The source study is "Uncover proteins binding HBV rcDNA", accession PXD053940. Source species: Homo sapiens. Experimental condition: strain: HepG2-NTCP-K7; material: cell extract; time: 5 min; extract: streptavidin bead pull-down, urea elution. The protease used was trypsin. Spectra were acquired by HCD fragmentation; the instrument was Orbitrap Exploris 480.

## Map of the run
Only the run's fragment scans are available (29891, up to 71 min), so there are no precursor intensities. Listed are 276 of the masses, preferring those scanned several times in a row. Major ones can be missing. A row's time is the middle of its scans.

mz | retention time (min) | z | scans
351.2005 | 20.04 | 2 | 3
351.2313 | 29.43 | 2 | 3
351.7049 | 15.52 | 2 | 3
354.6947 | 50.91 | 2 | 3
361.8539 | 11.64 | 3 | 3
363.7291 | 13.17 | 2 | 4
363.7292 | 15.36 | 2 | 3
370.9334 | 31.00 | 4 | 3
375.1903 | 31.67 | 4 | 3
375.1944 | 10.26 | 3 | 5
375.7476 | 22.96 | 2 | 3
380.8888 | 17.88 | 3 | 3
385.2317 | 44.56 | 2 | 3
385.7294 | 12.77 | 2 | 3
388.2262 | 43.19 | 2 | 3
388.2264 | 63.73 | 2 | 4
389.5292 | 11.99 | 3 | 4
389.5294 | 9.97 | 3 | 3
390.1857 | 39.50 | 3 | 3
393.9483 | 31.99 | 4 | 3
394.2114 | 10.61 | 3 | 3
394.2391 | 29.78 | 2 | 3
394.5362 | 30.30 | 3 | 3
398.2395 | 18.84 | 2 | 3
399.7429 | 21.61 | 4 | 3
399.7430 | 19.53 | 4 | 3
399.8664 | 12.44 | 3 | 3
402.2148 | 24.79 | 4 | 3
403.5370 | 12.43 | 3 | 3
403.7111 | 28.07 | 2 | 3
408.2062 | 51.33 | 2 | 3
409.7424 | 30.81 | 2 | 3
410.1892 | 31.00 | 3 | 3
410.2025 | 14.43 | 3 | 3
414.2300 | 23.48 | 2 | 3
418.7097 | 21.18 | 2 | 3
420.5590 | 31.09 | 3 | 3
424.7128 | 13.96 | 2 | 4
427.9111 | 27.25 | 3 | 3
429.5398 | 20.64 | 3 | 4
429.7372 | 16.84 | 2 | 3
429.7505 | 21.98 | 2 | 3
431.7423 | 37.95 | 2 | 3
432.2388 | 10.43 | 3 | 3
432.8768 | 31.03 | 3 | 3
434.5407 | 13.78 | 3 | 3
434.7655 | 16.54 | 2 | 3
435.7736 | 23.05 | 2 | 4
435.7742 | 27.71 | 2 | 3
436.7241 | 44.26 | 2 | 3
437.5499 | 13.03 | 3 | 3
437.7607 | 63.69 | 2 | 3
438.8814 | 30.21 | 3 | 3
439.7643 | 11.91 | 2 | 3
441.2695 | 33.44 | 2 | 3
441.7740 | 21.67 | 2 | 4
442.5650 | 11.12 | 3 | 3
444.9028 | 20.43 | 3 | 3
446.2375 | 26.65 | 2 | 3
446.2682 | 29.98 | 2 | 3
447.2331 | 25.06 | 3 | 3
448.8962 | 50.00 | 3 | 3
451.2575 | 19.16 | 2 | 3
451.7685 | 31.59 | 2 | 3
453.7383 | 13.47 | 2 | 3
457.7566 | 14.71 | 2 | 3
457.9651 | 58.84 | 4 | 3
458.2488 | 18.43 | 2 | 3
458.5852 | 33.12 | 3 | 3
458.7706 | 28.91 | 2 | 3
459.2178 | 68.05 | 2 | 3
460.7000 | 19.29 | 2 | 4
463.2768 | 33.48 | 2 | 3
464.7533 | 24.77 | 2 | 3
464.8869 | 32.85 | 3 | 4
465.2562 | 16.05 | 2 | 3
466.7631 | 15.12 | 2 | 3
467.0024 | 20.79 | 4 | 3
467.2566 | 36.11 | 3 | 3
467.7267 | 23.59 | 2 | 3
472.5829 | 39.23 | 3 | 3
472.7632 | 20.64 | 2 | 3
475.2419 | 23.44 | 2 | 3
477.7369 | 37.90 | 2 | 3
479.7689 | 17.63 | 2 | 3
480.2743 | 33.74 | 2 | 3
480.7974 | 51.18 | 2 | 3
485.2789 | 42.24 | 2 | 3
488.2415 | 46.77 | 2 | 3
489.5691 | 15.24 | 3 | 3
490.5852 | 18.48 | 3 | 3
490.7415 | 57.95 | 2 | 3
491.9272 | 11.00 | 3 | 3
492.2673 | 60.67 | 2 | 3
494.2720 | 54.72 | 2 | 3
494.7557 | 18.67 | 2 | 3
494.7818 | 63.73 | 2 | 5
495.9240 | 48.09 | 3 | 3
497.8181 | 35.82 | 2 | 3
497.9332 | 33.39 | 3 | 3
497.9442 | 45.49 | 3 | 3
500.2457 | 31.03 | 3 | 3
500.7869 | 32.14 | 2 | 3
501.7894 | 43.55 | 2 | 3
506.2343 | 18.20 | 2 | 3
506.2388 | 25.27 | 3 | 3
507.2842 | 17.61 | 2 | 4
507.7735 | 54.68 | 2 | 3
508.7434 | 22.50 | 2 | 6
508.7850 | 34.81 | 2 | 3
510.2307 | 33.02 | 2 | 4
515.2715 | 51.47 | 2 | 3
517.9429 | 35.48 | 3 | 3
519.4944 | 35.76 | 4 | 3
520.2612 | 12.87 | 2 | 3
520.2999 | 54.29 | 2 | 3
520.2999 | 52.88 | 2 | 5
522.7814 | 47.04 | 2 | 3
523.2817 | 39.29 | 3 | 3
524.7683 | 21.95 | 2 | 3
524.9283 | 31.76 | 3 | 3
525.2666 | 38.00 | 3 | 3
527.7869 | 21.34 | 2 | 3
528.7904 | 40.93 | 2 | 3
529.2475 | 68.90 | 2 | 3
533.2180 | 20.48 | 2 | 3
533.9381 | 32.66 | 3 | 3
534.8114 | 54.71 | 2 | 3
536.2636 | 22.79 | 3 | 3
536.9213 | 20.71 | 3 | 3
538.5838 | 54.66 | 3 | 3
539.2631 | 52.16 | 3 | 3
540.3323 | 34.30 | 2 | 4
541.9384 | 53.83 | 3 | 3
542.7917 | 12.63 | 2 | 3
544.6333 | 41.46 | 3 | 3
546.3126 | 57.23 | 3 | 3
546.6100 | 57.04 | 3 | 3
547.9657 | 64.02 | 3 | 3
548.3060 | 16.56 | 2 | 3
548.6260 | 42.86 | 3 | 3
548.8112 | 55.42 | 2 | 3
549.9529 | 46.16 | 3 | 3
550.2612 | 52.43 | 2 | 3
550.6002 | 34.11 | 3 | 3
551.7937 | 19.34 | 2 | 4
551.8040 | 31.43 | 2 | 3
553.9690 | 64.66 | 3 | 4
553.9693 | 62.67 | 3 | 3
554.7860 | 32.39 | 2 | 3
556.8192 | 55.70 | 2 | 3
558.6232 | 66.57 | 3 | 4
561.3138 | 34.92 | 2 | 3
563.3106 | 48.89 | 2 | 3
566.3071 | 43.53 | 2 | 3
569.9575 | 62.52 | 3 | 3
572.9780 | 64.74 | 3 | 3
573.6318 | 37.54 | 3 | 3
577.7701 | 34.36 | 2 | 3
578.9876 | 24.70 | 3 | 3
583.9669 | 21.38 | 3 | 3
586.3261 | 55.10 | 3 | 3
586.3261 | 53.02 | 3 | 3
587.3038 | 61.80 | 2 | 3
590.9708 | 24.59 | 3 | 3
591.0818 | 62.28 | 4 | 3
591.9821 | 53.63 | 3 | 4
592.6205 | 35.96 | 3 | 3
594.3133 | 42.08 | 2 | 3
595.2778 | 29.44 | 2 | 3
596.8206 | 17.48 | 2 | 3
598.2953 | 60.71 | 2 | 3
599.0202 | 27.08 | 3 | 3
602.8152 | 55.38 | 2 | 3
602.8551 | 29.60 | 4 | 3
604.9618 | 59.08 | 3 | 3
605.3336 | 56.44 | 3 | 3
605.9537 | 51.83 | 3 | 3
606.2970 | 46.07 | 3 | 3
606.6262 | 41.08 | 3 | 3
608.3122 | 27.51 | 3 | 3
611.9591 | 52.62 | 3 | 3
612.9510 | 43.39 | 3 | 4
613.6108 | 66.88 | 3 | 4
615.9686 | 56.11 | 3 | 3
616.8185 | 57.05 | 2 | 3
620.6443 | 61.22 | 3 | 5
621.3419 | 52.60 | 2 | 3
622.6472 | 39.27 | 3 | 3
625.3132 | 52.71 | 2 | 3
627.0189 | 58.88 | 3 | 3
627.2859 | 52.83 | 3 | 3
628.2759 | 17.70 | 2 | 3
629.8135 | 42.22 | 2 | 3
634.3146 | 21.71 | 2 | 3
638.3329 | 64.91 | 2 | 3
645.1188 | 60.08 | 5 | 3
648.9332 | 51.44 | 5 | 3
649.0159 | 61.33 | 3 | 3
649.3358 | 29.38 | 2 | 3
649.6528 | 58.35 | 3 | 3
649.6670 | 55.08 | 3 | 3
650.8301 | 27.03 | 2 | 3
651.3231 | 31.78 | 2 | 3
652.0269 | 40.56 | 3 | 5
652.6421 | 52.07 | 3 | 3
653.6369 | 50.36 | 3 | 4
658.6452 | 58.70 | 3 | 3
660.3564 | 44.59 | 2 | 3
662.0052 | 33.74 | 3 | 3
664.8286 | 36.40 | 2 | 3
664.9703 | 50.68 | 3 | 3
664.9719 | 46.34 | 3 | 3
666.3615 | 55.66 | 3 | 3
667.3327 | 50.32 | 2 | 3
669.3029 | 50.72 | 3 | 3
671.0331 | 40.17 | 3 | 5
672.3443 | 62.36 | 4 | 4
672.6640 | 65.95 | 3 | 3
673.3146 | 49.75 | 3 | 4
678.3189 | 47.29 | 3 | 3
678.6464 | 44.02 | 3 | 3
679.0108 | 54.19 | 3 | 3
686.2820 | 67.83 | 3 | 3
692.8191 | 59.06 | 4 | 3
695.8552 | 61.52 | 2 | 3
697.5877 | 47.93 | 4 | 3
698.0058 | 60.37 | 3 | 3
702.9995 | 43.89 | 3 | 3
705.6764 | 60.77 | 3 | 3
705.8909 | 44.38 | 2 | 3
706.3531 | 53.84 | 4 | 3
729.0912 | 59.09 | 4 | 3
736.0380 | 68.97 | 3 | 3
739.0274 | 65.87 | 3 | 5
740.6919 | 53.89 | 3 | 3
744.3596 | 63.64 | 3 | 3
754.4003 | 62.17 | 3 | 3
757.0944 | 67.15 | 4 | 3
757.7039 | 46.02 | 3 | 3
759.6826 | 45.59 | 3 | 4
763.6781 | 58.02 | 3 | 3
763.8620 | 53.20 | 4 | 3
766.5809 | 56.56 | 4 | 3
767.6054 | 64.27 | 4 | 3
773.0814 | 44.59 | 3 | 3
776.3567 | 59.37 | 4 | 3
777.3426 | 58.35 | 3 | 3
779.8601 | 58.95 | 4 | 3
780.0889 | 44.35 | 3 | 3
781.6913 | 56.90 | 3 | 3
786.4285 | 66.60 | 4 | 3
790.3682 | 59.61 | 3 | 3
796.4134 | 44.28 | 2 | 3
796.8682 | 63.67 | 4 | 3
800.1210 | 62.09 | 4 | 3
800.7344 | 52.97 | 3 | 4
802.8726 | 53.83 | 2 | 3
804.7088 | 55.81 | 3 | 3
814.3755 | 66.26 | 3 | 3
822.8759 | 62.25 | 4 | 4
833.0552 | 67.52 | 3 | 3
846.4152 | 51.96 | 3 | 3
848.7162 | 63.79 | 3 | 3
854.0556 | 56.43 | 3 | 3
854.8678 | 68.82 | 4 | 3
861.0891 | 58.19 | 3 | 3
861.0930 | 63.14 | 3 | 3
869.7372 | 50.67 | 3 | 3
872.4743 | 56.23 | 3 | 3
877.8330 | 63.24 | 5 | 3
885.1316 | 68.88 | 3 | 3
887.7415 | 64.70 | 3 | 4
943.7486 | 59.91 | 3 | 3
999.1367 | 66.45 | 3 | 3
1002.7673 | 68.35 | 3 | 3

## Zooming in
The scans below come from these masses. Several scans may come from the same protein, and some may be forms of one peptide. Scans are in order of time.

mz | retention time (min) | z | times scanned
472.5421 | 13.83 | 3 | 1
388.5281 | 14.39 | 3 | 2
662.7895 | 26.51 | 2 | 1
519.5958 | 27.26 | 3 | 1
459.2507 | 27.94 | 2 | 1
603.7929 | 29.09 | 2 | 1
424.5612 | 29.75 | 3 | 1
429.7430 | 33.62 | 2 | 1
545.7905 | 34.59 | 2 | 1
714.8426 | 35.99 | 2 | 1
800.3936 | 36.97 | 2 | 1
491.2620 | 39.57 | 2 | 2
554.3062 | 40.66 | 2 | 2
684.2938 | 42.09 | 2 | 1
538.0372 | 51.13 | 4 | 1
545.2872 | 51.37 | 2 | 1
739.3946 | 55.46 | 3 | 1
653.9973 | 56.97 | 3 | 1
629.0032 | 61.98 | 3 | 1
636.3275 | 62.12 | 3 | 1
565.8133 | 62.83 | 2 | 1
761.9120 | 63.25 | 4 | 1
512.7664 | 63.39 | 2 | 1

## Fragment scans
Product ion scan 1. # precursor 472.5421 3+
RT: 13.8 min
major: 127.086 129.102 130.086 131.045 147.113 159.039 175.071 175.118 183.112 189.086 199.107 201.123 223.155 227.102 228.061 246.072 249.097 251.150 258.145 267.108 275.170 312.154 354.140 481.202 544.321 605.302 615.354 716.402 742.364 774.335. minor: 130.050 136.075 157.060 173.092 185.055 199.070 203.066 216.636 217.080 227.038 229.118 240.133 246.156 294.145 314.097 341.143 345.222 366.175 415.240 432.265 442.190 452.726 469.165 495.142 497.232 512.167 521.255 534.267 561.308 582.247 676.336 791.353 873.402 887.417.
What each peak is:
* 131.045 = a1
* 159.039 = b1
* 175.118 = y1
* 216.636 = y3 2+
* 228.061 = b2-H2O
* 246.072 = b2
* 354.140 = internal SEH
* 366.175 = internal HID
* 415.240 = y3-NH3
* 432.265 = y3
* 452.726 = y7 2+
* 481.202 = internal HIDD
* 512.167 = b4
* 521.255 = y8 2+
* 561.308 = y4
* 676.336 = y5
* 774.335 = y6-NH3
* 791.353 = y6
* 887.417 = y7-NH3
Best candidate: [+43.0058]-DSEHIDDETRR
Confidence: high
Protein: Epiplakin (EPPK1, P58107)

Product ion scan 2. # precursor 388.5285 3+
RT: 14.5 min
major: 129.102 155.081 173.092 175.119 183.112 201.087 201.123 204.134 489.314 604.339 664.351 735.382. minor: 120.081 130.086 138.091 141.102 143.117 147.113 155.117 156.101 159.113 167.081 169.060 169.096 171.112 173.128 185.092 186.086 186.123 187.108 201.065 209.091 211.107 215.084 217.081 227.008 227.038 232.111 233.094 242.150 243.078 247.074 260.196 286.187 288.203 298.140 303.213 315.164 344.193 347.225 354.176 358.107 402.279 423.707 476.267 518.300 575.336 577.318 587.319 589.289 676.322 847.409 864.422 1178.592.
What each peak is:
* 175.119 = y1
* 201.123 = a2
* 211.107 = b2-H2O
* 286.187 = y2-NH3
* 303.213 = y2
* 402.279 = y3
* 423.707 = y7-H2O 2+
* 489.314 = y4
* 587.319 = y5-NH3
* 604.339 = y5
* 735.382 = y6
* 864.422 = y7
Best candidate: EVAEMDSVKR
Confidence: very high
Protein: Epiplakin (EPPK1, P58107)

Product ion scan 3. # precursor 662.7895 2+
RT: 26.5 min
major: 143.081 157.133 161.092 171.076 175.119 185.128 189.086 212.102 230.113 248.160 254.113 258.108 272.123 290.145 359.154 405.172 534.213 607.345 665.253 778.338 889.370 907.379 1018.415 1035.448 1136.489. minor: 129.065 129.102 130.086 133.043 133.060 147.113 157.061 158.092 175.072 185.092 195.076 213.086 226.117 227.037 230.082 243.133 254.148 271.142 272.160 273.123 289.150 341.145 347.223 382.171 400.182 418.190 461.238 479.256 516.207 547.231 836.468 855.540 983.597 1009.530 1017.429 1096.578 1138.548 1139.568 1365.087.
What each peak is:
* 158.092 = y1-NH3
* 161.092 = a2
* 171.076 = b2-H2O
* 175.119 = y1
* 189.086 = b2
* 212.102 = internal TQ-H2O
* 230.113 = internal TQ
* 243.133 = internal EL
* 258.108 = internal QE
* 272.123 = b3-H2O
* 290.145 = y2
* 341.145 = internal TQE-H2O
* 359.154 = internal TQE
* 400.182 = b4-H2O
* 405.172 = y3
* 418.190 = b4
* 516.207 = y4-H2O
* 534.213 = y4
* 547.231 = b5
* 665.253 = y5
* 778.338 = y6
* 889.370 = y7-H2O
* 907.379 = y7
* 1136.489 = y9
Best candidate: STTQELMEDDR
Confidence: very high
Protein: Epiplakin (EPPK1, P58107)

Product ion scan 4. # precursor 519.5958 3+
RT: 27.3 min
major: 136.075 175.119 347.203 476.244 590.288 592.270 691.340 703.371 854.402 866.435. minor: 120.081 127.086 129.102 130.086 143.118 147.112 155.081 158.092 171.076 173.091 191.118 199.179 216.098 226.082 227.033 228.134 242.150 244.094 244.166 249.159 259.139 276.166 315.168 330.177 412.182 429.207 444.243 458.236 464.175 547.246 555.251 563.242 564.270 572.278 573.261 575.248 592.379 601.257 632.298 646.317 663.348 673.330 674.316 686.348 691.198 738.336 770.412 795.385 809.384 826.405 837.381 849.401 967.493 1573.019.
What each peak is:
* 136.075 = imm. Y
* 155.081 = internal AT-H2O
* 158.092 = y1-NH3
* 173.091 = internal AT
* 175.119 = y1
* 216.098 = internal EN-CO
* 226.082 = internal EN-H2O
* 228.134 = internal IN
* 244.094 = internal EN
* 259.139 = y2-NH3
* 276.166 = y2
* 315.168 = b3
* 330.177 = y3-NH3
* 347.203 = y3
* 412.182 = b4-NH3
* 429.207 = b4
* 458.236 = y4-H2O
* 464.175 = internal GENY
* 476.244 = y4
* 572.278 = y5-H2O
* 573.261 = y5-NH3
* 575.248 = b5-NH3
* 590.288 = y5
* 592.270 = b5
* 632.298 = b11-H2O 2+
* 663.348 = a6
* 673.330 = b6-H2O
* 674.316 = b6-NH3
* 686.348 = y6-NH3
* 691.340 = b6
* 703.371 = y6
* 826.405 = a7
* 837.381 = b7-NH3
* 849.401 = y7-NH3
* 854.402 = b7
* 866.435 = y7
* 967.493 = b8
Best candidate: KGENYVYINEATR
Confidence: very high
Protein: Epiplakin (EPPK1, P58107)

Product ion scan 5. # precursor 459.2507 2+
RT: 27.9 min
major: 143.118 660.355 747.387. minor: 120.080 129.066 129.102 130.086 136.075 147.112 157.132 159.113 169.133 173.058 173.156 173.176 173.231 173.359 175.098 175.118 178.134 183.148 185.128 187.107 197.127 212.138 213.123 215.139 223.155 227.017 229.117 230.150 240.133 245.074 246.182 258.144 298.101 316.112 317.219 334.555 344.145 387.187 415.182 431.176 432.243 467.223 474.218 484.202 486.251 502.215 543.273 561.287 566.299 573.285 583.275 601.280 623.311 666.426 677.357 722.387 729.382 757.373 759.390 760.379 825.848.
What each peak is:
* 129.102 = y1-H2O
* 130.086 = y1-NH3
* 143.118 = a1
* 147.112 = y1
* 159.113 = internal SV-CO
* 187.107 = internal SV
* 229.117 = internal VE
* 230.150 = a2
* 240.133 = b2-H2O
* 245.074 = internal ED
* 246.182 = y2
* 258.144 = b2
* 298.101 = internal EDA-H2O
* 316.112 = internal EDA
* 317.219 = y3
* 344.145 = internal VED
* 415.182 = internal VEDA
* 431.176 = internal SVED
* 432.243 = y4
* 486.251 = b4
* 543.273 = y5-H2O
* 561.287 = y5
* 573.285 = a5
* 583.275 = b5-H2O
* 601.280 = b5
* 660.355 = y6
* 729.382 = y7-H2O
* 747.387 = y7
Best candidate: [+57.0215]-LSVEDAVK
Confidence: high
Protein: Epiplakin (EPPK1, P58107)

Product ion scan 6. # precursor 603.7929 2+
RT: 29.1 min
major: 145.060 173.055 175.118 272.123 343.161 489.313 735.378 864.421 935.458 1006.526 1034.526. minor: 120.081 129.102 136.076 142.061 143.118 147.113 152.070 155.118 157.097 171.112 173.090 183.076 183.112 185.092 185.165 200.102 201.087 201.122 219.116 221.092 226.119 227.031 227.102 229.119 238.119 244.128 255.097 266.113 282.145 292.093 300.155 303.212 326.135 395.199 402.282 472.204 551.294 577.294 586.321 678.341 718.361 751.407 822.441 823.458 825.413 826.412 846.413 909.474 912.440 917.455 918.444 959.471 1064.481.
Against scan 2, the neutral mass is about 43.01 Da heavier. Recurring here: scan 2's y1, y2, y3, y4, y6 and y7.
What each peak is:
* 143.118 = internal VA-CO
* 145.060 = a1
* 171.112 = internal VA
* 173.055 = b1
* 173.090 = internal AE-CO
* 175.118 = y1
* 183.076 = internal AE-H2O
* 201.087 = internal AE
* 244.128 = a2
* 272.123 = b2
* 282.145 = internal VAE-H2O
* 300.155 = internal VAE
* 303.212 = y2
* 343.161 = b3
* 402.282 = y3
* 472.204 = b4
* 489.313 = y4
* 735.378 = y6
* 846.413 = y7-H2O
* 864.421 = y7
* 917.455 = y8-H2O
* 935.458 = y8
* 1034.526 = y9
Best candidate: [+43.0058]-EVAEMDSVKR
Confidence: high
Protein: Epiplakin (EPPK1, P58107)

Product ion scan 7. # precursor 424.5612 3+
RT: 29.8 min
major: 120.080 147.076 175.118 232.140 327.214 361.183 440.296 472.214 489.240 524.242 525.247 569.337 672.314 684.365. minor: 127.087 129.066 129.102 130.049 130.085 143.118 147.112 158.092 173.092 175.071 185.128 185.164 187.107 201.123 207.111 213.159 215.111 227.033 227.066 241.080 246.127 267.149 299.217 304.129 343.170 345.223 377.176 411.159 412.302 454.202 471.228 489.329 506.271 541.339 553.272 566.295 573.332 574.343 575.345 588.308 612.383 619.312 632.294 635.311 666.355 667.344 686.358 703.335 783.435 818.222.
What each peak is:
* 158.092 = y1-NH3
* 175.118 = y1
* 215.111 = y2-NH3
* 232.140 = y2
* 299.217 = a3
* 327.214 = b3
* 343.170 = y3-H2O
* 361.183 = y3
* 412.302 = a4
* 440.296 = b4
* 471.228 = y4-H2O
* 472.214 = y4-NH3
* 489.240 = y4
* 569.337 = b5
* 588.308 = y5
* 666.355 = b6-H2O
* 667.344 = b6-NH3
* 684.365 = b6
* 703.335 = y6
* 783.435 = b7
Best candidate: RGLLEDVQEGR
Confidence: very high
Protein: Epiplakin (EPPK1, P58107)

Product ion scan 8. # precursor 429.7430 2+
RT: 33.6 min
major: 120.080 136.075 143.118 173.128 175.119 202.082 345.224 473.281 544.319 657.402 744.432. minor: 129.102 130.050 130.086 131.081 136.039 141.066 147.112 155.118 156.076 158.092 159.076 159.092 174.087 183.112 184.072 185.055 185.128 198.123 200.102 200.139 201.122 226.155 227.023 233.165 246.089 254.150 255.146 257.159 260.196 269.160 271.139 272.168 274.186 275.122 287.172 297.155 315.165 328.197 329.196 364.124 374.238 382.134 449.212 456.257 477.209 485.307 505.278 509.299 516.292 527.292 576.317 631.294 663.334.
What each peak is:
* 158.092 = y1-NH3
* 173.128 = internal SI-CO
* 174.087 = a2
* 175.119 = y1
* 183.112 = internal SI-H2O
* 184.072 = b2-H2O
* 185.128 = internal IA
* 200.102 = internal AQ
* 201.122 = internal SI
* 202.082 = b2
* 257.159 = y2-NH3
* 271.139 = internal AQA
* 274.186 = y2
* 287.172 = a3
* 297.155 = b3-H2O
* 315.165 = b3
* 328.197 = y3-NH3
* 345.224 = y3
* 456.257 = y4-NH3
* 473.281 = y4
* 527.292 = y5-NH3
* 544.319 = y5
* 657.402 = y6
* 744.432 = y7
Best candidate: [+43.0058]-ASIAQAVR
Confidence: high
Protein: Epiplakin (EPPK1, P58107)

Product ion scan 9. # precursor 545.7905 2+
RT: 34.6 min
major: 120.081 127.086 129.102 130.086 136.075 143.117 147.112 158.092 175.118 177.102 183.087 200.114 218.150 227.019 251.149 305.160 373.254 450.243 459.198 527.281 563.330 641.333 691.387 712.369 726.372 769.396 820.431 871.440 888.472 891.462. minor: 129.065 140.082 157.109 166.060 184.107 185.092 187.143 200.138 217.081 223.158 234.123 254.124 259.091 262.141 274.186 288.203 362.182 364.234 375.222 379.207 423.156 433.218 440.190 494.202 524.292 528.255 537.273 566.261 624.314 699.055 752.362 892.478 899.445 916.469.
What each peak is:
* 120.081 = imm. F
* 129.065 = internal GA
* 157.109 = y1-H2O
* 158.092 = y1-NH3
* 175.118 = y1
* 200.114 = b1
* 254.124 = b2-NH3
* 305.160 = y2-NH3
* 362.182 = y3-NH3
* 379.207 = y3
* 433.218 = y4-NH3
* 440.190 = b4-NH3
* 450.243 = y4
* 528.255 = b5
* 537.273 = prec-NH3 2+
* 563.330 = y5
* 624.314 = b6-NH3
* 641.333 = b6
* 691.387 = y7
* 712.369 = b7
* 752.362 = b8-NH3
* 769.396 = b8
* 820.431 = y8
* 888.472 = a9
* 891.462 = y9
* 899.445 = b9-NH3
* 916.469 = b9
Best candidate: [+43.0058]-RAEGAIAGFR
Confidence: high
Protein: Epiplakin (EPPK1, P58107)

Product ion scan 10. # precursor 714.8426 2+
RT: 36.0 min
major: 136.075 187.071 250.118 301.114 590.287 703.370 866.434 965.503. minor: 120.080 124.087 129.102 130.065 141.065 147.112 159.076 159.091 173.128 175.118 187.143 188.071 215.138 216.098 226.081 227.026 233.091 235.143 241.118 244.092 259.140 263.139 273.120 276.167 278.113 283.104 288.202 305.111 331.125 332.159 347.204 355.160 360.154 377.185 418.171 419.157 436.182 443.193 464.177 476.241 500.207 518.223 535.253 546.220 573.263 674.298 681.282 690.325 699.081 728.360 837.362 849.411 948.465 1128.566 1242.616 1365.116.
Relative to scan 4, the neutral mass is about 128.09 Da lighter. Recurring here: scan 4's y1, y2, y3, y4, y5, y6 and y7. Shifted by that mass: scan 4's b3 to 187.071 (b2 here), b4 to 301.114 (b3 here), b5 to 464.177 (b4 here).
What each peak is:
* 136.075 = imm. Y
* 159.076 = a2
* 175.118 = y1
* 187.071 = b2
* 216.098 = internal EN-CO
* 226.081 = internal EN-H2O
* 235.143 = internal YV-CO
* 244.092 = internal EN
* 250.118 = internal NY-CO
* 259.140 = y2-NH3
* 263.139 = internal YV
* 273.120 = a3
* 276.167 = y2
* 278.113 = internal NY
* 283.104 = b3-H2O
* 301.114 = b3
* 347.204 = y3
* 436.182 = a4
* 464.177 = b4
* 476.241 = y4
* 546.220 = b5-NH3
* 573.263 = y5-NH3
* 590.287 = y5
* 703.370 = y6
* 849.411 = y7-NH3
* 866.434 = y7
* 965.503 = y8
* 1128.566 = y9
* 1242.616 = y10
Best candidate: GENYVYINEATR
Confidence: very high
Protein: Epiplakin (EPPK1, P58107)

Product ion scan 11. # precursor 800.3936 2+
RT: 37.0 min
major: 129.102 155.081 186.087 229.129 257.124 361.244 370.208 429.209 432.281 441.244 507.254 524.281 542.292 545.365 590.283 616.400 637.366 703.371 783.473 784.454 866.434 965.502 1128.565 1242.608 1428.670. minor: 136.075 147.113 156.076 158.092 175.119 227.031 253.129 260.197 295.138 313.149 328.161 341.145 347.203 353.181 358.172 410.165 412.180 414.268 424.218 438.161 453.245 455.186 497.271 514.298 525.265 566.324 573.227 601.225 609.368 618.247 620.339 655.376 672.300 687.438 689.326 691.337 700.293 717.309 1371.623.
Compared with scan 4, this peptide measures about 43.01 Da heavier. Recurring here: that scan's y1, y3, y5, y6 and y7. Shifted by that mass: that scan's b3 to 358.172.
What each peak is:
* 136.075 = imm. Y
* 158.092 = y1-NH3
* 175.119 = y1
* 229.129 = b2
* 341.145 = b3-NH3
* 347.203 = y3
* 358.172 = b3
* 455.186 = b4-NH3
* 590.283 = y5
* 618.247 = b5-NH3
* 703.371 = y6
* 866.434 = y7
* 965.502 = y8
* 1128.565 = y9
* 1242.608 = y10
* 1428.670 = y12
Best candidate: K[+43.0058]GENYVYINEATR
Confidence: low
Other possibilities: [+43.0058]-KGENYVYINEATR (low)
Protein: Epiplakin (EPPK1, P58107)

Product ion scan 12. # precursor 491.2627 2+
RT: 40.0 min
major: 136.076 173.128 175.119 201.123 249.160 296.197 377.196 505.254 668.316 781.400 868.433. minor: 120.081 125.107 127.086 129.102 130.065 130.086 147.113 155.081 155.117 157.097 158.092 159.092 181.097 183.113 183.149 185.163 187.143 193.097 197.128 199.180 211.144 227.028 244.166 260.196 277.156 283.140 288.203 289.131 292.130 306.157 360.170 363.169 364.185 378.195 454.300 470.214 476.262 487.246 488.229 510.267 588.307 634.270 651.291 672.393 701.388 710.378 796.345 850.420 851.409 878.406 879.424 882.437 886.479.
What each peak is:
* 136.076 = imm. Y
* 158.092 = y1-NH3
* 173.128 = a2
* 175.119 = y1
* 183.113 = b2-H2O
* 201.123 = b2
* 249.160 = internal LY-CO
* 277.156 = internal LY
* 289.131 = y2-NH3
* 292.130 = internal YQ
* 296.197 = b3-H2O
* 306.157 = y2
* 360.170 = y3-NH3
* 364.185 = internal SLY
* 377.196 = y3
* 487.246 = y4-H2O
* 488.229 = y4-NH3
* 505.254 = y4
* 588.307 = b5-NH3
* 651.291 = y5-NH3
* 668.316 = y5
* 781.400 = y6
* 850.420 = y7-H2O
* 851.409 = y7-NH3
* 868.433 = y7
Best candidate: LSLYQAMR
Confidence: very high
Protein: Epiplakin (EPPK1, P58107)

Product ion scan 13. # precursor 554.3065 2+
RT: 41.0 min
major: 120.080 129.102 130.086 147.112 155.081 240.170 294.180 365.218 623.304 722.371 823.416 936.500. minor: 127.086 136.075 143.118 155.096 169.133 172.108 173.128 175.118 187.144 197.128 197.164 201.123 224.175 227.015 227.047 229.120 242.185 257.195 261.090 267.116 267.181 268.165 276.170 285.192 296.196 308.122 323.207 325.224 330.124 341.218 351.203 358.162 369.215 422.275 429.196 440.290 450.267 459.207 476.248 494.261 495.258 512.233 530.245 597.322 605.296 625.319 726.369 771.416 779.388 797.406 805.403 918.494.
What each peak is:
* 120.080 = imm. F
* 129.102 = y1-H2O
* 130.086 = y1-NH3
* 147.112 = y1
* 172.108 = b1
* 173.128 = internal TV-CO
* 201.123 = internal TV
* 229.120 = internal VE
* 257.195 = a2
* 267.181 = b2-H2O
* 268.165 = b2-NH3
* 276.170 = y2-H2O
* 285.192 = b2
* 294.180 = y2
* 358.162 = internal VEE
* 365.218 = y3
* 369.215 = b3-NH3
* 429.196 = internal VEEA
* 459.207 = internal TVEE
* 476.248 = y4-H2O
* 494.261 = y4
* 597.322 = b5-NH3
* 605.296 = y5-H2O
* 623.304 = y5
* 722.371 = y6
* 726.369 = b6-NH3
* 797.406 = b7-NH3
* 805.403 = y7-H2O
* 823.416 = y7
* 918.494 = y8-H2O
* 936.500 = y8
Best candidate: [+43.0058]-KLTVEEAFK
Confidence: high
Protein: Epiplakin (EPPK1, P58107)

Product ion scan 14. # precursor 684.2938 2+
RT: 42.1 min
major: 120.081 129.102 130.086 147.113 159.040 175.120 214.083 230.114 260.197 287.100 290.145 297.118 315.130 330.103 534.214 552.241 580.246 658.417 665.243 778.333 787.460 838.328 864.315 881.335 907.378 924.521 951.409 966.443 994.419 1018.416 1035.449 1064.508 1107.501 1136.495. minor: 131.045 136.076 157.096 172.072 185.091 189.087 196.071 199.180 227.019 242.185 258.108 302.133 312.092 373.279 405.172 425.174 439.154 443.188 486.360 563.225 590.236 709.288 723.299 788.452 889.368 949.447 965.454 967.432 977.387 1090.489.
Compared with scan 3, this peptide measures about 43.01 Da heavier. Recurring here: scan 3's y1, y2, y3, y4, y5, y6, y7 and y9. Moved by the same mass: scan 3's b5 to 590.236.
What each peak is:
* 131.045 = b1
* 175.120 = y1
* 214.083 = b2-H2O
* 290.145 = y2
* 315.130 = b3-H2O
* 405.172 = y3
* 443.188 = b4-H2O
* 534.214 = y4
* 590.236 = b5
* 665.243 = y5
* 778.333 = y6
* 889.368 = y7-H2O
* 907.378 = y7
* 1018.416 = y8-NH3
* 1035.449 = y8
* 1136.495 = y9
Best candidate: [+43.0058]-STTQELMEDDR
Confidence: high
Protein: Epiplakin (EPPK1, P58107)

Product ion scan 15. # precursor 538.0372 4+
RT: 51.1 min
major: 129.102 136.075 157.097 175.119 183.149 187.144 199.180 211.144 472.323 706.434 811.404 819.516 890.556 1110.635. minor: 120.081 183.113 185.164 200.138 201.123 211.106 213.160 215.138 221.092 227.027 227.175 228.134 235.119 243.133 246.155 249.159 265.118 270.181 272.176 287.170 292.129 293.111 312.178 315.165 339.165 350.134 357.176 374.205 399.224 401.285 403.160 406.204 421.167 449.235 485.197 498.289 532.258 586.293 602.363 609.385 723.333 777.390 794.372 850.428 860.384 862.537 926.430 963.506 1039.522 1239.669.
What each peak is:
* 129.102 = a1
* 157.097 = b1
* 175.119 = y1
* 270.181 = b2
* 312.178 = y2
* 315.165 = internal TGGV
* 339.165 = internal EVQ-H2O
* 357.176 = internal EVQ
* 399.224 = b3
* 406.204 = y6 2+
* 449.235 = y3
* 498.289 = b4
* 586.293 = y4
* 794.372 = y6-NH3
* 811.404 = y6
* 926.430 = y7
* 1039.522 = y8
Best candidate: [+43.0058]-LLEVQVATGGVIDPQHHHR
Confidence: high
Protein: Epiplakin (EPPK1, P58107)

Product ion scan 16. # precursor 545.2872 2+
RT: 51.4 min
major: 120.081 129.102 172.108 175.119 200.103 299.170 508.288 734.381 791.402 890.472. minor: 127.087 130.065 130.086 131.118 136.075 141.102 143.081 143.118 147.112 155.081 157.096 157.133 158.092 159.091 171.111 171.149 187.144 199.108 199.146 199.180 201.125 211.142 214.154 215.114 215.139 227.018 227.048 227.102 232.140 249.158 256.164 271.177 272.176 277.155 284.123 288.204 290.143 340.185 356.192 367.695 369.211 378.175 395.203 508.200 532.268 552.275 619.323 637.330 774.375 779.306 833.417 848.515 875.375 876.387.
What each peak is:
* 127.087 = internal GP-CO
* 129.102 = internal VG-CO
* 136.075 = imm. Y
* 155.081 = internal GP
* 157.096 = internal VG
* 158.092 = y1-NH3
* 171.149 = internal VV-CO
* 172.108 = a2
* 175.119 = y1
* 199.108 = internal PE-CO
* 199.146 = internal VV
* 200.103 = b2
* 215.114 = y2-NH3
* 227.102 = internal PE
* 232.140 = y2
* 249.158 = internal LY-CO
* 256.164 = internal VVG
* 271.177 = a3
* 277.155 = internal LY
* 284.123 = internal GPE
* 299.170 = b3
* 340.185 = internal PEL
* 356.192 = b4
* 367.695 = y6 2+
* 378.175 = y3-NH3
* 395.203 = y3
* 508.288 = y4
* 619.323 = y5-H2O
* 637.330 = y5
* 734.381 = y6
* 774.375 = y7-NH3
* 791.402 = y7
* 890.472 = y8
Best candidate: [+43.0058]-GVVGPELYGR
Confidence: high
Protein: Epiplakin (EPPK1, P58107)

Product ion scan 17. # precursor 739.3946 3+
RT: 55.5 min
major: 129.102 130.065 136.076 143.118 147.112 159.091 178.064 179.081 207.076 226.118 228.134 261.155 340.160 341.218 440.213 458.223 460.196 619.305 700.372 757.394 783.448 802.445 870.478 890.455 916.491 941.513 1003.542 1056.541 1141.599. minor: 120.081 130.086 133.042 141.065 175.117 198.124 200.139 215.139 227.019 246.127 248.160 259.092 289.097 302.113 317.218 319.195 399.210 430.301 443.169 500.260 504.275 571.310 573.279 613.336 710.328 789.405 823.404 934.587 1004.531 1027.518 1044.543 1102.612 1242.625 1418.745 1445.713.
What each peak is:
* 129.102 = y1-H2O
* 130.086 = y1-NH3
* 143.118 = a1
* 147.112 = y1
* 200.139 = a2
* 228.134 = b2
* 261.155 = y2
* 341.218 = b3
* 458.223 = internal LDTQ
* 504.275 = y4
* 619.305 = y5
* 789.405 = y7
* 890.455 = y8
* 1003.542 = y9
* 1102.612 = y10
* 1418.745 = y13
Best candidate: [+57.0215]-LGLLDTQTSQVLTAVDKDNK
Confidence: moderate
Protein: Epiplakin (EPPK1, P58107), if the peptide is right

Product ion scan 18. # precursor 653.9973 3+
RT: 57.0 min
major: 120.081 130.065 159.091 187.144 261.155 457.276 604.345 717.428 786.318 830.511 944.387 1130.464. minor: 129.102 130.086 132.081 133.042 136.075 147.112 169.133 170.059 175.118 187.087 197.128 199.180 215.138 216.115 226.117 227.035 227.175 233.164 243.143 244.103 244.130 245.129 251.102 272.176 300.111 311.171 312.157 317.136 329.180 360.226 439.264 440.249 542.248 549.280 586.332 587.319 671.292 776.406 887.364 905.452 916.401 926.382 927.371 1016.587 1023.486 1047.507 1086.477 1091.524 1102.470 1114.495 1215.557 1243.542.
What each peak is:
* 120.081 = imm. F
* 129.102 = y1-H2O
* 130.086 = y1-NH3
* 133.042 = a1
* 147.112 = y1
* 159.091 = imm. W
* 169.133 = internal PV-CO
* 197.128 = internal PV
* 199.180 = internal LL-CO
* 226.117 = internal PQ
* 227.175 = internal LL
* 243.143 = y2-H2O
* 244.130 = y2-NH3
* 245.129 = internal FP
* 261.155 = y2
* 300.111 = b2-NH3
* 311.171 = internal PVN
* 317.136 = b2
* 360.226 = y3
* 439.264 = y4-H2O
* 440.249 = y4-NH3
* 457.276 = y4
* 542.248 = b4
* 587.319 = y5-NH3
* 604.345 = y5
* 671.292 = b5
* 717.428 = y6
* 786.318 = b6
* 830.511 = y7
* 887.364 = b7
* 926.382 = b8-H2O
* 944.387 = b8
* 1016.587 = y8
* 1102.470 = a9
* 1130.464 = b9
* 1215.557 = a10
* 1243.542 = b10
Best candidate: C[+57.0215]RPQEDTGWLLFPVNK
Confidence: very high
Protein: Epiplakin (EPPK1, P58107)

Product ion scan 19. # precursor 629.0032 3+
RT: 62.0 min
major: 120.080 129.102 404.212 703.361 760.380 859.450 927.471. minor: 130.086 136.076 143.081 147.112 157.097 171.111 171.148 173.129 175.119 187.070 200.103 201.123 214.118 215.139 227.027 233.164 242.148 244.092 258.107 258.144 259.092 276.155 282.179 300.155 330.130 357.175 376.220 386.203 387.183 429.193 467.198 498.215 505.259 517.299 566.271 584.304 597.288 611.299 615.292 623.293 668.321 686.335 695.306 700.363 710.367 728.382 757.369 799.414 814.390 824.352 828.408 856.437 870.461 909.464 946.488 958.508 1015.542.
What each peak is:
* 129.102 = y1-H2O
* 130.086 = y1-NH3
* 143.081 = internal AA
* 147.112 = y1
* 157.097 = internal GV
* 171.111 = internal AV
* 173.129 = a2
* 187.070 = internal GE
* 200.103 = internal AAG
* 201.123 = b2
* 214.118 = internal VGG
* 242.148 = internal IQ
* 244.092 = internal GGE
* 258.107 = internal QE
* 258.144 = y2-H2O
* 259.092 = internal EE
* 276.155 = y2
* 282.179 = b3-H2O
* 300.155 = internal EAV
* 330.130 = internal EEA
* 357.175 = internal GGEI
* 386.203 = y3-H2O
* 387.183 = y3-NH3
* 404.212 = y3
* 517.299 = y4
* 611.299 = b6-H2O
* 686.335 = y6-NH3
* 703.361 = y6
* 710.367 = b7-H2O
* 728.382 = b7
* 760.380 = y7
* 799.414 = b8
* 859.450 = y8
* 870.461 = b9
* 909.464 = b10-H2O
* 927.471 = b10
* 958.508 = y9
* 1015.542 = y10
Best candidate: LSVEEAVAAGVVGGEIQEK
Confidence: very high
Protein: Epiplakin (EPPK1, P58107)

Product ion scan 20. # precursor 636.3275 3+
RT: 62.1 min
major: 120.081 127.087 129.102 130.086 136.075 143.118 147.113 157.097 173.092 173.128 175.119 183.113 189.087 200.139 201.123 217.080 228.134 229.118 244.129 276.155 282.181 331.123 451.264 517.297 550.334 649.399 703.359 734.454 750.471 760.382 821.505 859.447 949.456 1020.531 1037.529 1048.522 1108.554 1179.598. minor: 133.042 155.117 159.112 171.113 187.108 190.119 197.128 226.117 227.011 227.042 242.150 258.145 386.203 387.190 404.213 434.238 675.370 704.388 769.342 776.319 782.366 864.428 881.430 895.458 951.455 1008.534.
What each peak is: no ion series assigned
Best candidate: not identified

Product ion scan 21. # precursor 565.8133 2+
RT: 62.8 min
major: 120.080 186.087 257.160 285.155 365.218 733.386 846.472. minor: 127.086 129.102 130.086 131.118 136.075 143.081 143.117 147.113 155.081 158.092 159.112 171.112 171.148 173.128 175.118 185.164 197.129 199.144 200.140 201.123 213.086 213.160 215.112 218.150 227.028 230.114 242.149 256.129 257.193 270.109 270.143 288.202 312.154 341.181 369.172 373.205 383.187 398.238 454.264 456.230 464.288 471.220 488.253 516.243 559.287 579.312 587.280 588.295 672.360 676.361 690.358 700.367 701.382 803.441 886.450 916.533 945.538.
What each peak is:
* 120.080 = imm. F
* 127.086 = internal GP-CO
* 129.102 = y1-H2O
* 130.086 = y1-NH3
* 143.117 = internal AV-CO
* 147.113 = y1
* 155.081 = internal GP
* 158.092 = a2
* 171.112 = internal AV
* 185.164 = internal VI-CO
* 186.087 = b2
* 200.140 = y2-H2O
* 201.123 = y2-NH3
* 213.086 = internal PD
* 213.160 = internal VI
* 218.150 = y2
* 257.160 = a3
* 270.109 = internal GPD
* 285.155 = b3
* 312.154 = internal PDV
* 365.218 = y3
* 398.238 = b4
* 464.288 = y4
* 579.312 = y5
* 676.361 = y6
* 733.386 = y7
* 846.472 = y8
* 945.538 = y9
Best candidate: [+43.0058]-AAVIGPDVFAK
Confidence: high
Protein: Epiplakin (EPPK1, P58107)

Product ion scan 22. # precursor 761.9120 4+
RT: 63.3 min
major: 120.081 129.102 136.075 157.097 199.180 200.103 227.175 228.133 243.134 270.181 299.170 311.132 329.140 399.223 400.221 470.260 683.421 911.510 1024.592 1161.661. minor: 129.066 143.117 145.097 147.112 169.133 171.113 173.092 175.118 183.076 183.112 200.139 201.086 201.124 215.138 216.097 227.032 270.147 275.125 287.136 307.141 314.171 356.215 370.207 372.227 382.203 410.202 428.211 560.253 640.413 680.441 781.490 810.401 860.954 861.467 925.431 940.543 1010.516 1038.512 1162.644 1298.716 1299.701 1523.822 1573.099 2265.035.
What each peak is:
* 129.102 = a1
* 143.117 = internal VA-CO
* 145.097 = internal AT-CO
* 157.097 = b1
* 171.113 = internal VA
* 173.092 = internal AT
* 175.118 = y1
* 183.076 = internal EA-H2O
* 199.180 = internal II-CO
* 200.103 = internal AQ
* 200.139 = internal QV-CO
* 201.086 = internal EA
* 215.138 = internal LE-CO
* 216.097 = internal TGG
* 227.175 = internal II
* 228.133 = internal QV
* 243.134 = internal LE
* 270.181 = b2
* 275.125 = internal HH
* 287.136 = internal ATGG
* 299.170 = internal AQV
* 314.171 = internal LEA
* 370.207 = internal AQVA
* 399.223 = b3
* 400.221 = internal QVAT
* 428.211 = internal EAQV
* 470.260 = b4
* 560.253 = internal PTSHH
* 683.421 = y6
* 860.954 = y15 2+
* 911.510 = y8
* 1024.592 = y9
* 1161.661 = y10
* 1298.716 = y11
Best candidate: [+43.0058]-LLEAQVATGGIIDPTSHHHLPMPVAIQR
Confidence: low
Protein: Epiplakin (EPPK1, P58107), if the peptide is right

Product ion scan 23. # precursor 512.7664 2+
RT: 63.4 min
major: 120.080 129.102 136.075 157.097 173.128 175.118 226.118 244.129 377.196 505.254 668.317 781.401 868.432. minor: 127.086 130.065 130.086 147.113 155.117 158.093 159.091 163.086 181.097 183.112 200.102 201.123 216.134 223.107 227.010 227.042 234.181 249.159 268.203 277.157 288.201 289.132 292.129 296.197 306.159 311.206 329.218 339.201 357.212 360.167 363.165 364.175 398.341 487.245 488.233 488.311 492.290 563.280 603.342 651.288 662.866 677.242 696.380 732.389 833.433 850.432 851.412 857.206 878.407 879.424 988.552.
Against scan 12, this peptide measures about 43.01 Da heavier. Recurring here: that scan's y1, y2, y3, y4, y5, y6 and y7. Shifted by that mass: scan 12's b2 to 244.129.
What each peak is:
* 129.102 = a1
* 136.075 = imm. Y
* 157.097 = b1
* 158.093 = y1-NH3
* 173.128 = internal SL-CO
* 175.118 = y1
* 183.112 = internal SL-H2O
* 200.102 = internal QA
* 201.123 = internal SL
* 216.134 = a2
* 226.118 = b2-H2O
* 244.129 = b2
* 289.132 = y2-NH3
* 292.129 = internal YQ
* 306.159 = y2
* 329.218 = a3
* 339.201 = b3-H2O
* 357.212 = b3
* 360.167 = y3-NH3
* 363.165 = internal YQA
* 377.196 = y3
* 487.245 = y4-H2O
* 488.233 = y4-NH3
* 505.254 = y4
* 651.288 = y5-NH3
* 668.317 = y5
* 781.401 = y6
* 851.412 = y7-NH3
* 868.432 = y7
Best candidate: [+43.0058]-LSLYQAMR
Confidence: high
Protein: Epiplakin (EPPK1, P58107)

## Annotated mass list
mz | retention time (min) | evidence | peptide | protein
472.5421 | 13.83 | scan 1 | [+43.0058]-DSEHIDDETRR | EPPK1
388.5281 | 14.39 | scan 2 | EVAEMDSVKR | EPPK1
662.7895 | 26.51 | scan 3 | STTQELMEDDR | EPPK1
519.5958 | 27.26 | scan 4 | KGENYVYINEATR | EPPK1
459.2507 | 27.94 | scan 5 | [+57.0215]-LSVEDAVK | EPPK1
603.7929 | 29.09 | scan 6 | [+43.0058]-EVAEMDSVKR | EPPK1
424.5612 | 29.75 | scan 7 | RGLLEDVQEGR | EPPK1
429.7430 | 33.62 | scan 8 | [+43.0058]-ASIAQAVR | EPPK1
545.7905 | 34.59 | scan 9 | [+43.0058]-RAEGAIAGFR | EPPK1
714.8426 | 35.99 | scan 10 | GENYVYINEATR | EPPK1
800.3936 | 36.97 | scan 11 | K[+43.0058]GENYVYINEATR (site uncertain) | EPPK1
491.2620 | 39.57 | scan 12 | LSLYQAMR | EPPK1
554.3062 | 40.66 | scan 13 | [+43.0058]-KLTVEEAFK | EPPK1
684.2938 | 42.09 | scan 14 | [+43.0058]-STTQELMEDDR | EPPK1
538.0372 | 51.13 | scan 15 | [+43.0058]-LLEVQVATGGVIDPQHHHR | EPPK1
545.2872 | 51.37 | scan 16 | [+43.0058]-GVVGPELYGR | EPPK1
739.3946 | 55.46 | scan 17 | [+57.0215]-LGLLDTQTSQVLTAVDKDNK (uncertain) | EPPK1, if the peptide is right
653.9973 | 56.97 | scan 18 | C[+57.0215]RPQEDTGWLLFPVNK | EPPK1
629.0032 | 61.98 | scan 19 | LSVEEAVAAGVVGGEIQEK | EPPK1
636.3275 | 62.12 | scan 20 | unknown | -
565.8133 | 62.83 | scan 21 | [+43.0058]-AAVIGPDVFAK | EPPK1
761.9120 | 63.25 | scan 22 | [+43.0058]-LLEAQVATGGIIDPTSHHHLPMPVAIQR (only a guess) | EPPK1, if the peptide is right
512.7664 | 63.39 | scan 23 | [+43.0058]-LSLYQAMR | EPPK1

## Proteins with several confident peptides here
- Scans 1, 2, 3, 4, 5, 6, 7, 8, 9, 10, 11, 12, 13, 14, 15, 16, 18, 19, 21 and 23: 16 peptides of Epiplakin (EPPK1, P58107). These scans cover residues 670-680, 944-951, 991-1000, 1003-1012, 1159-1169, 1260-1267, 1298-1305, 1556-1565, 1622-1630, 1762-1774, 2006-2024, 2072-2087, 2091-2101, 2205-2215 and 2281-2299 of its 5088 residues. Scans 17 and 22 may belong here too.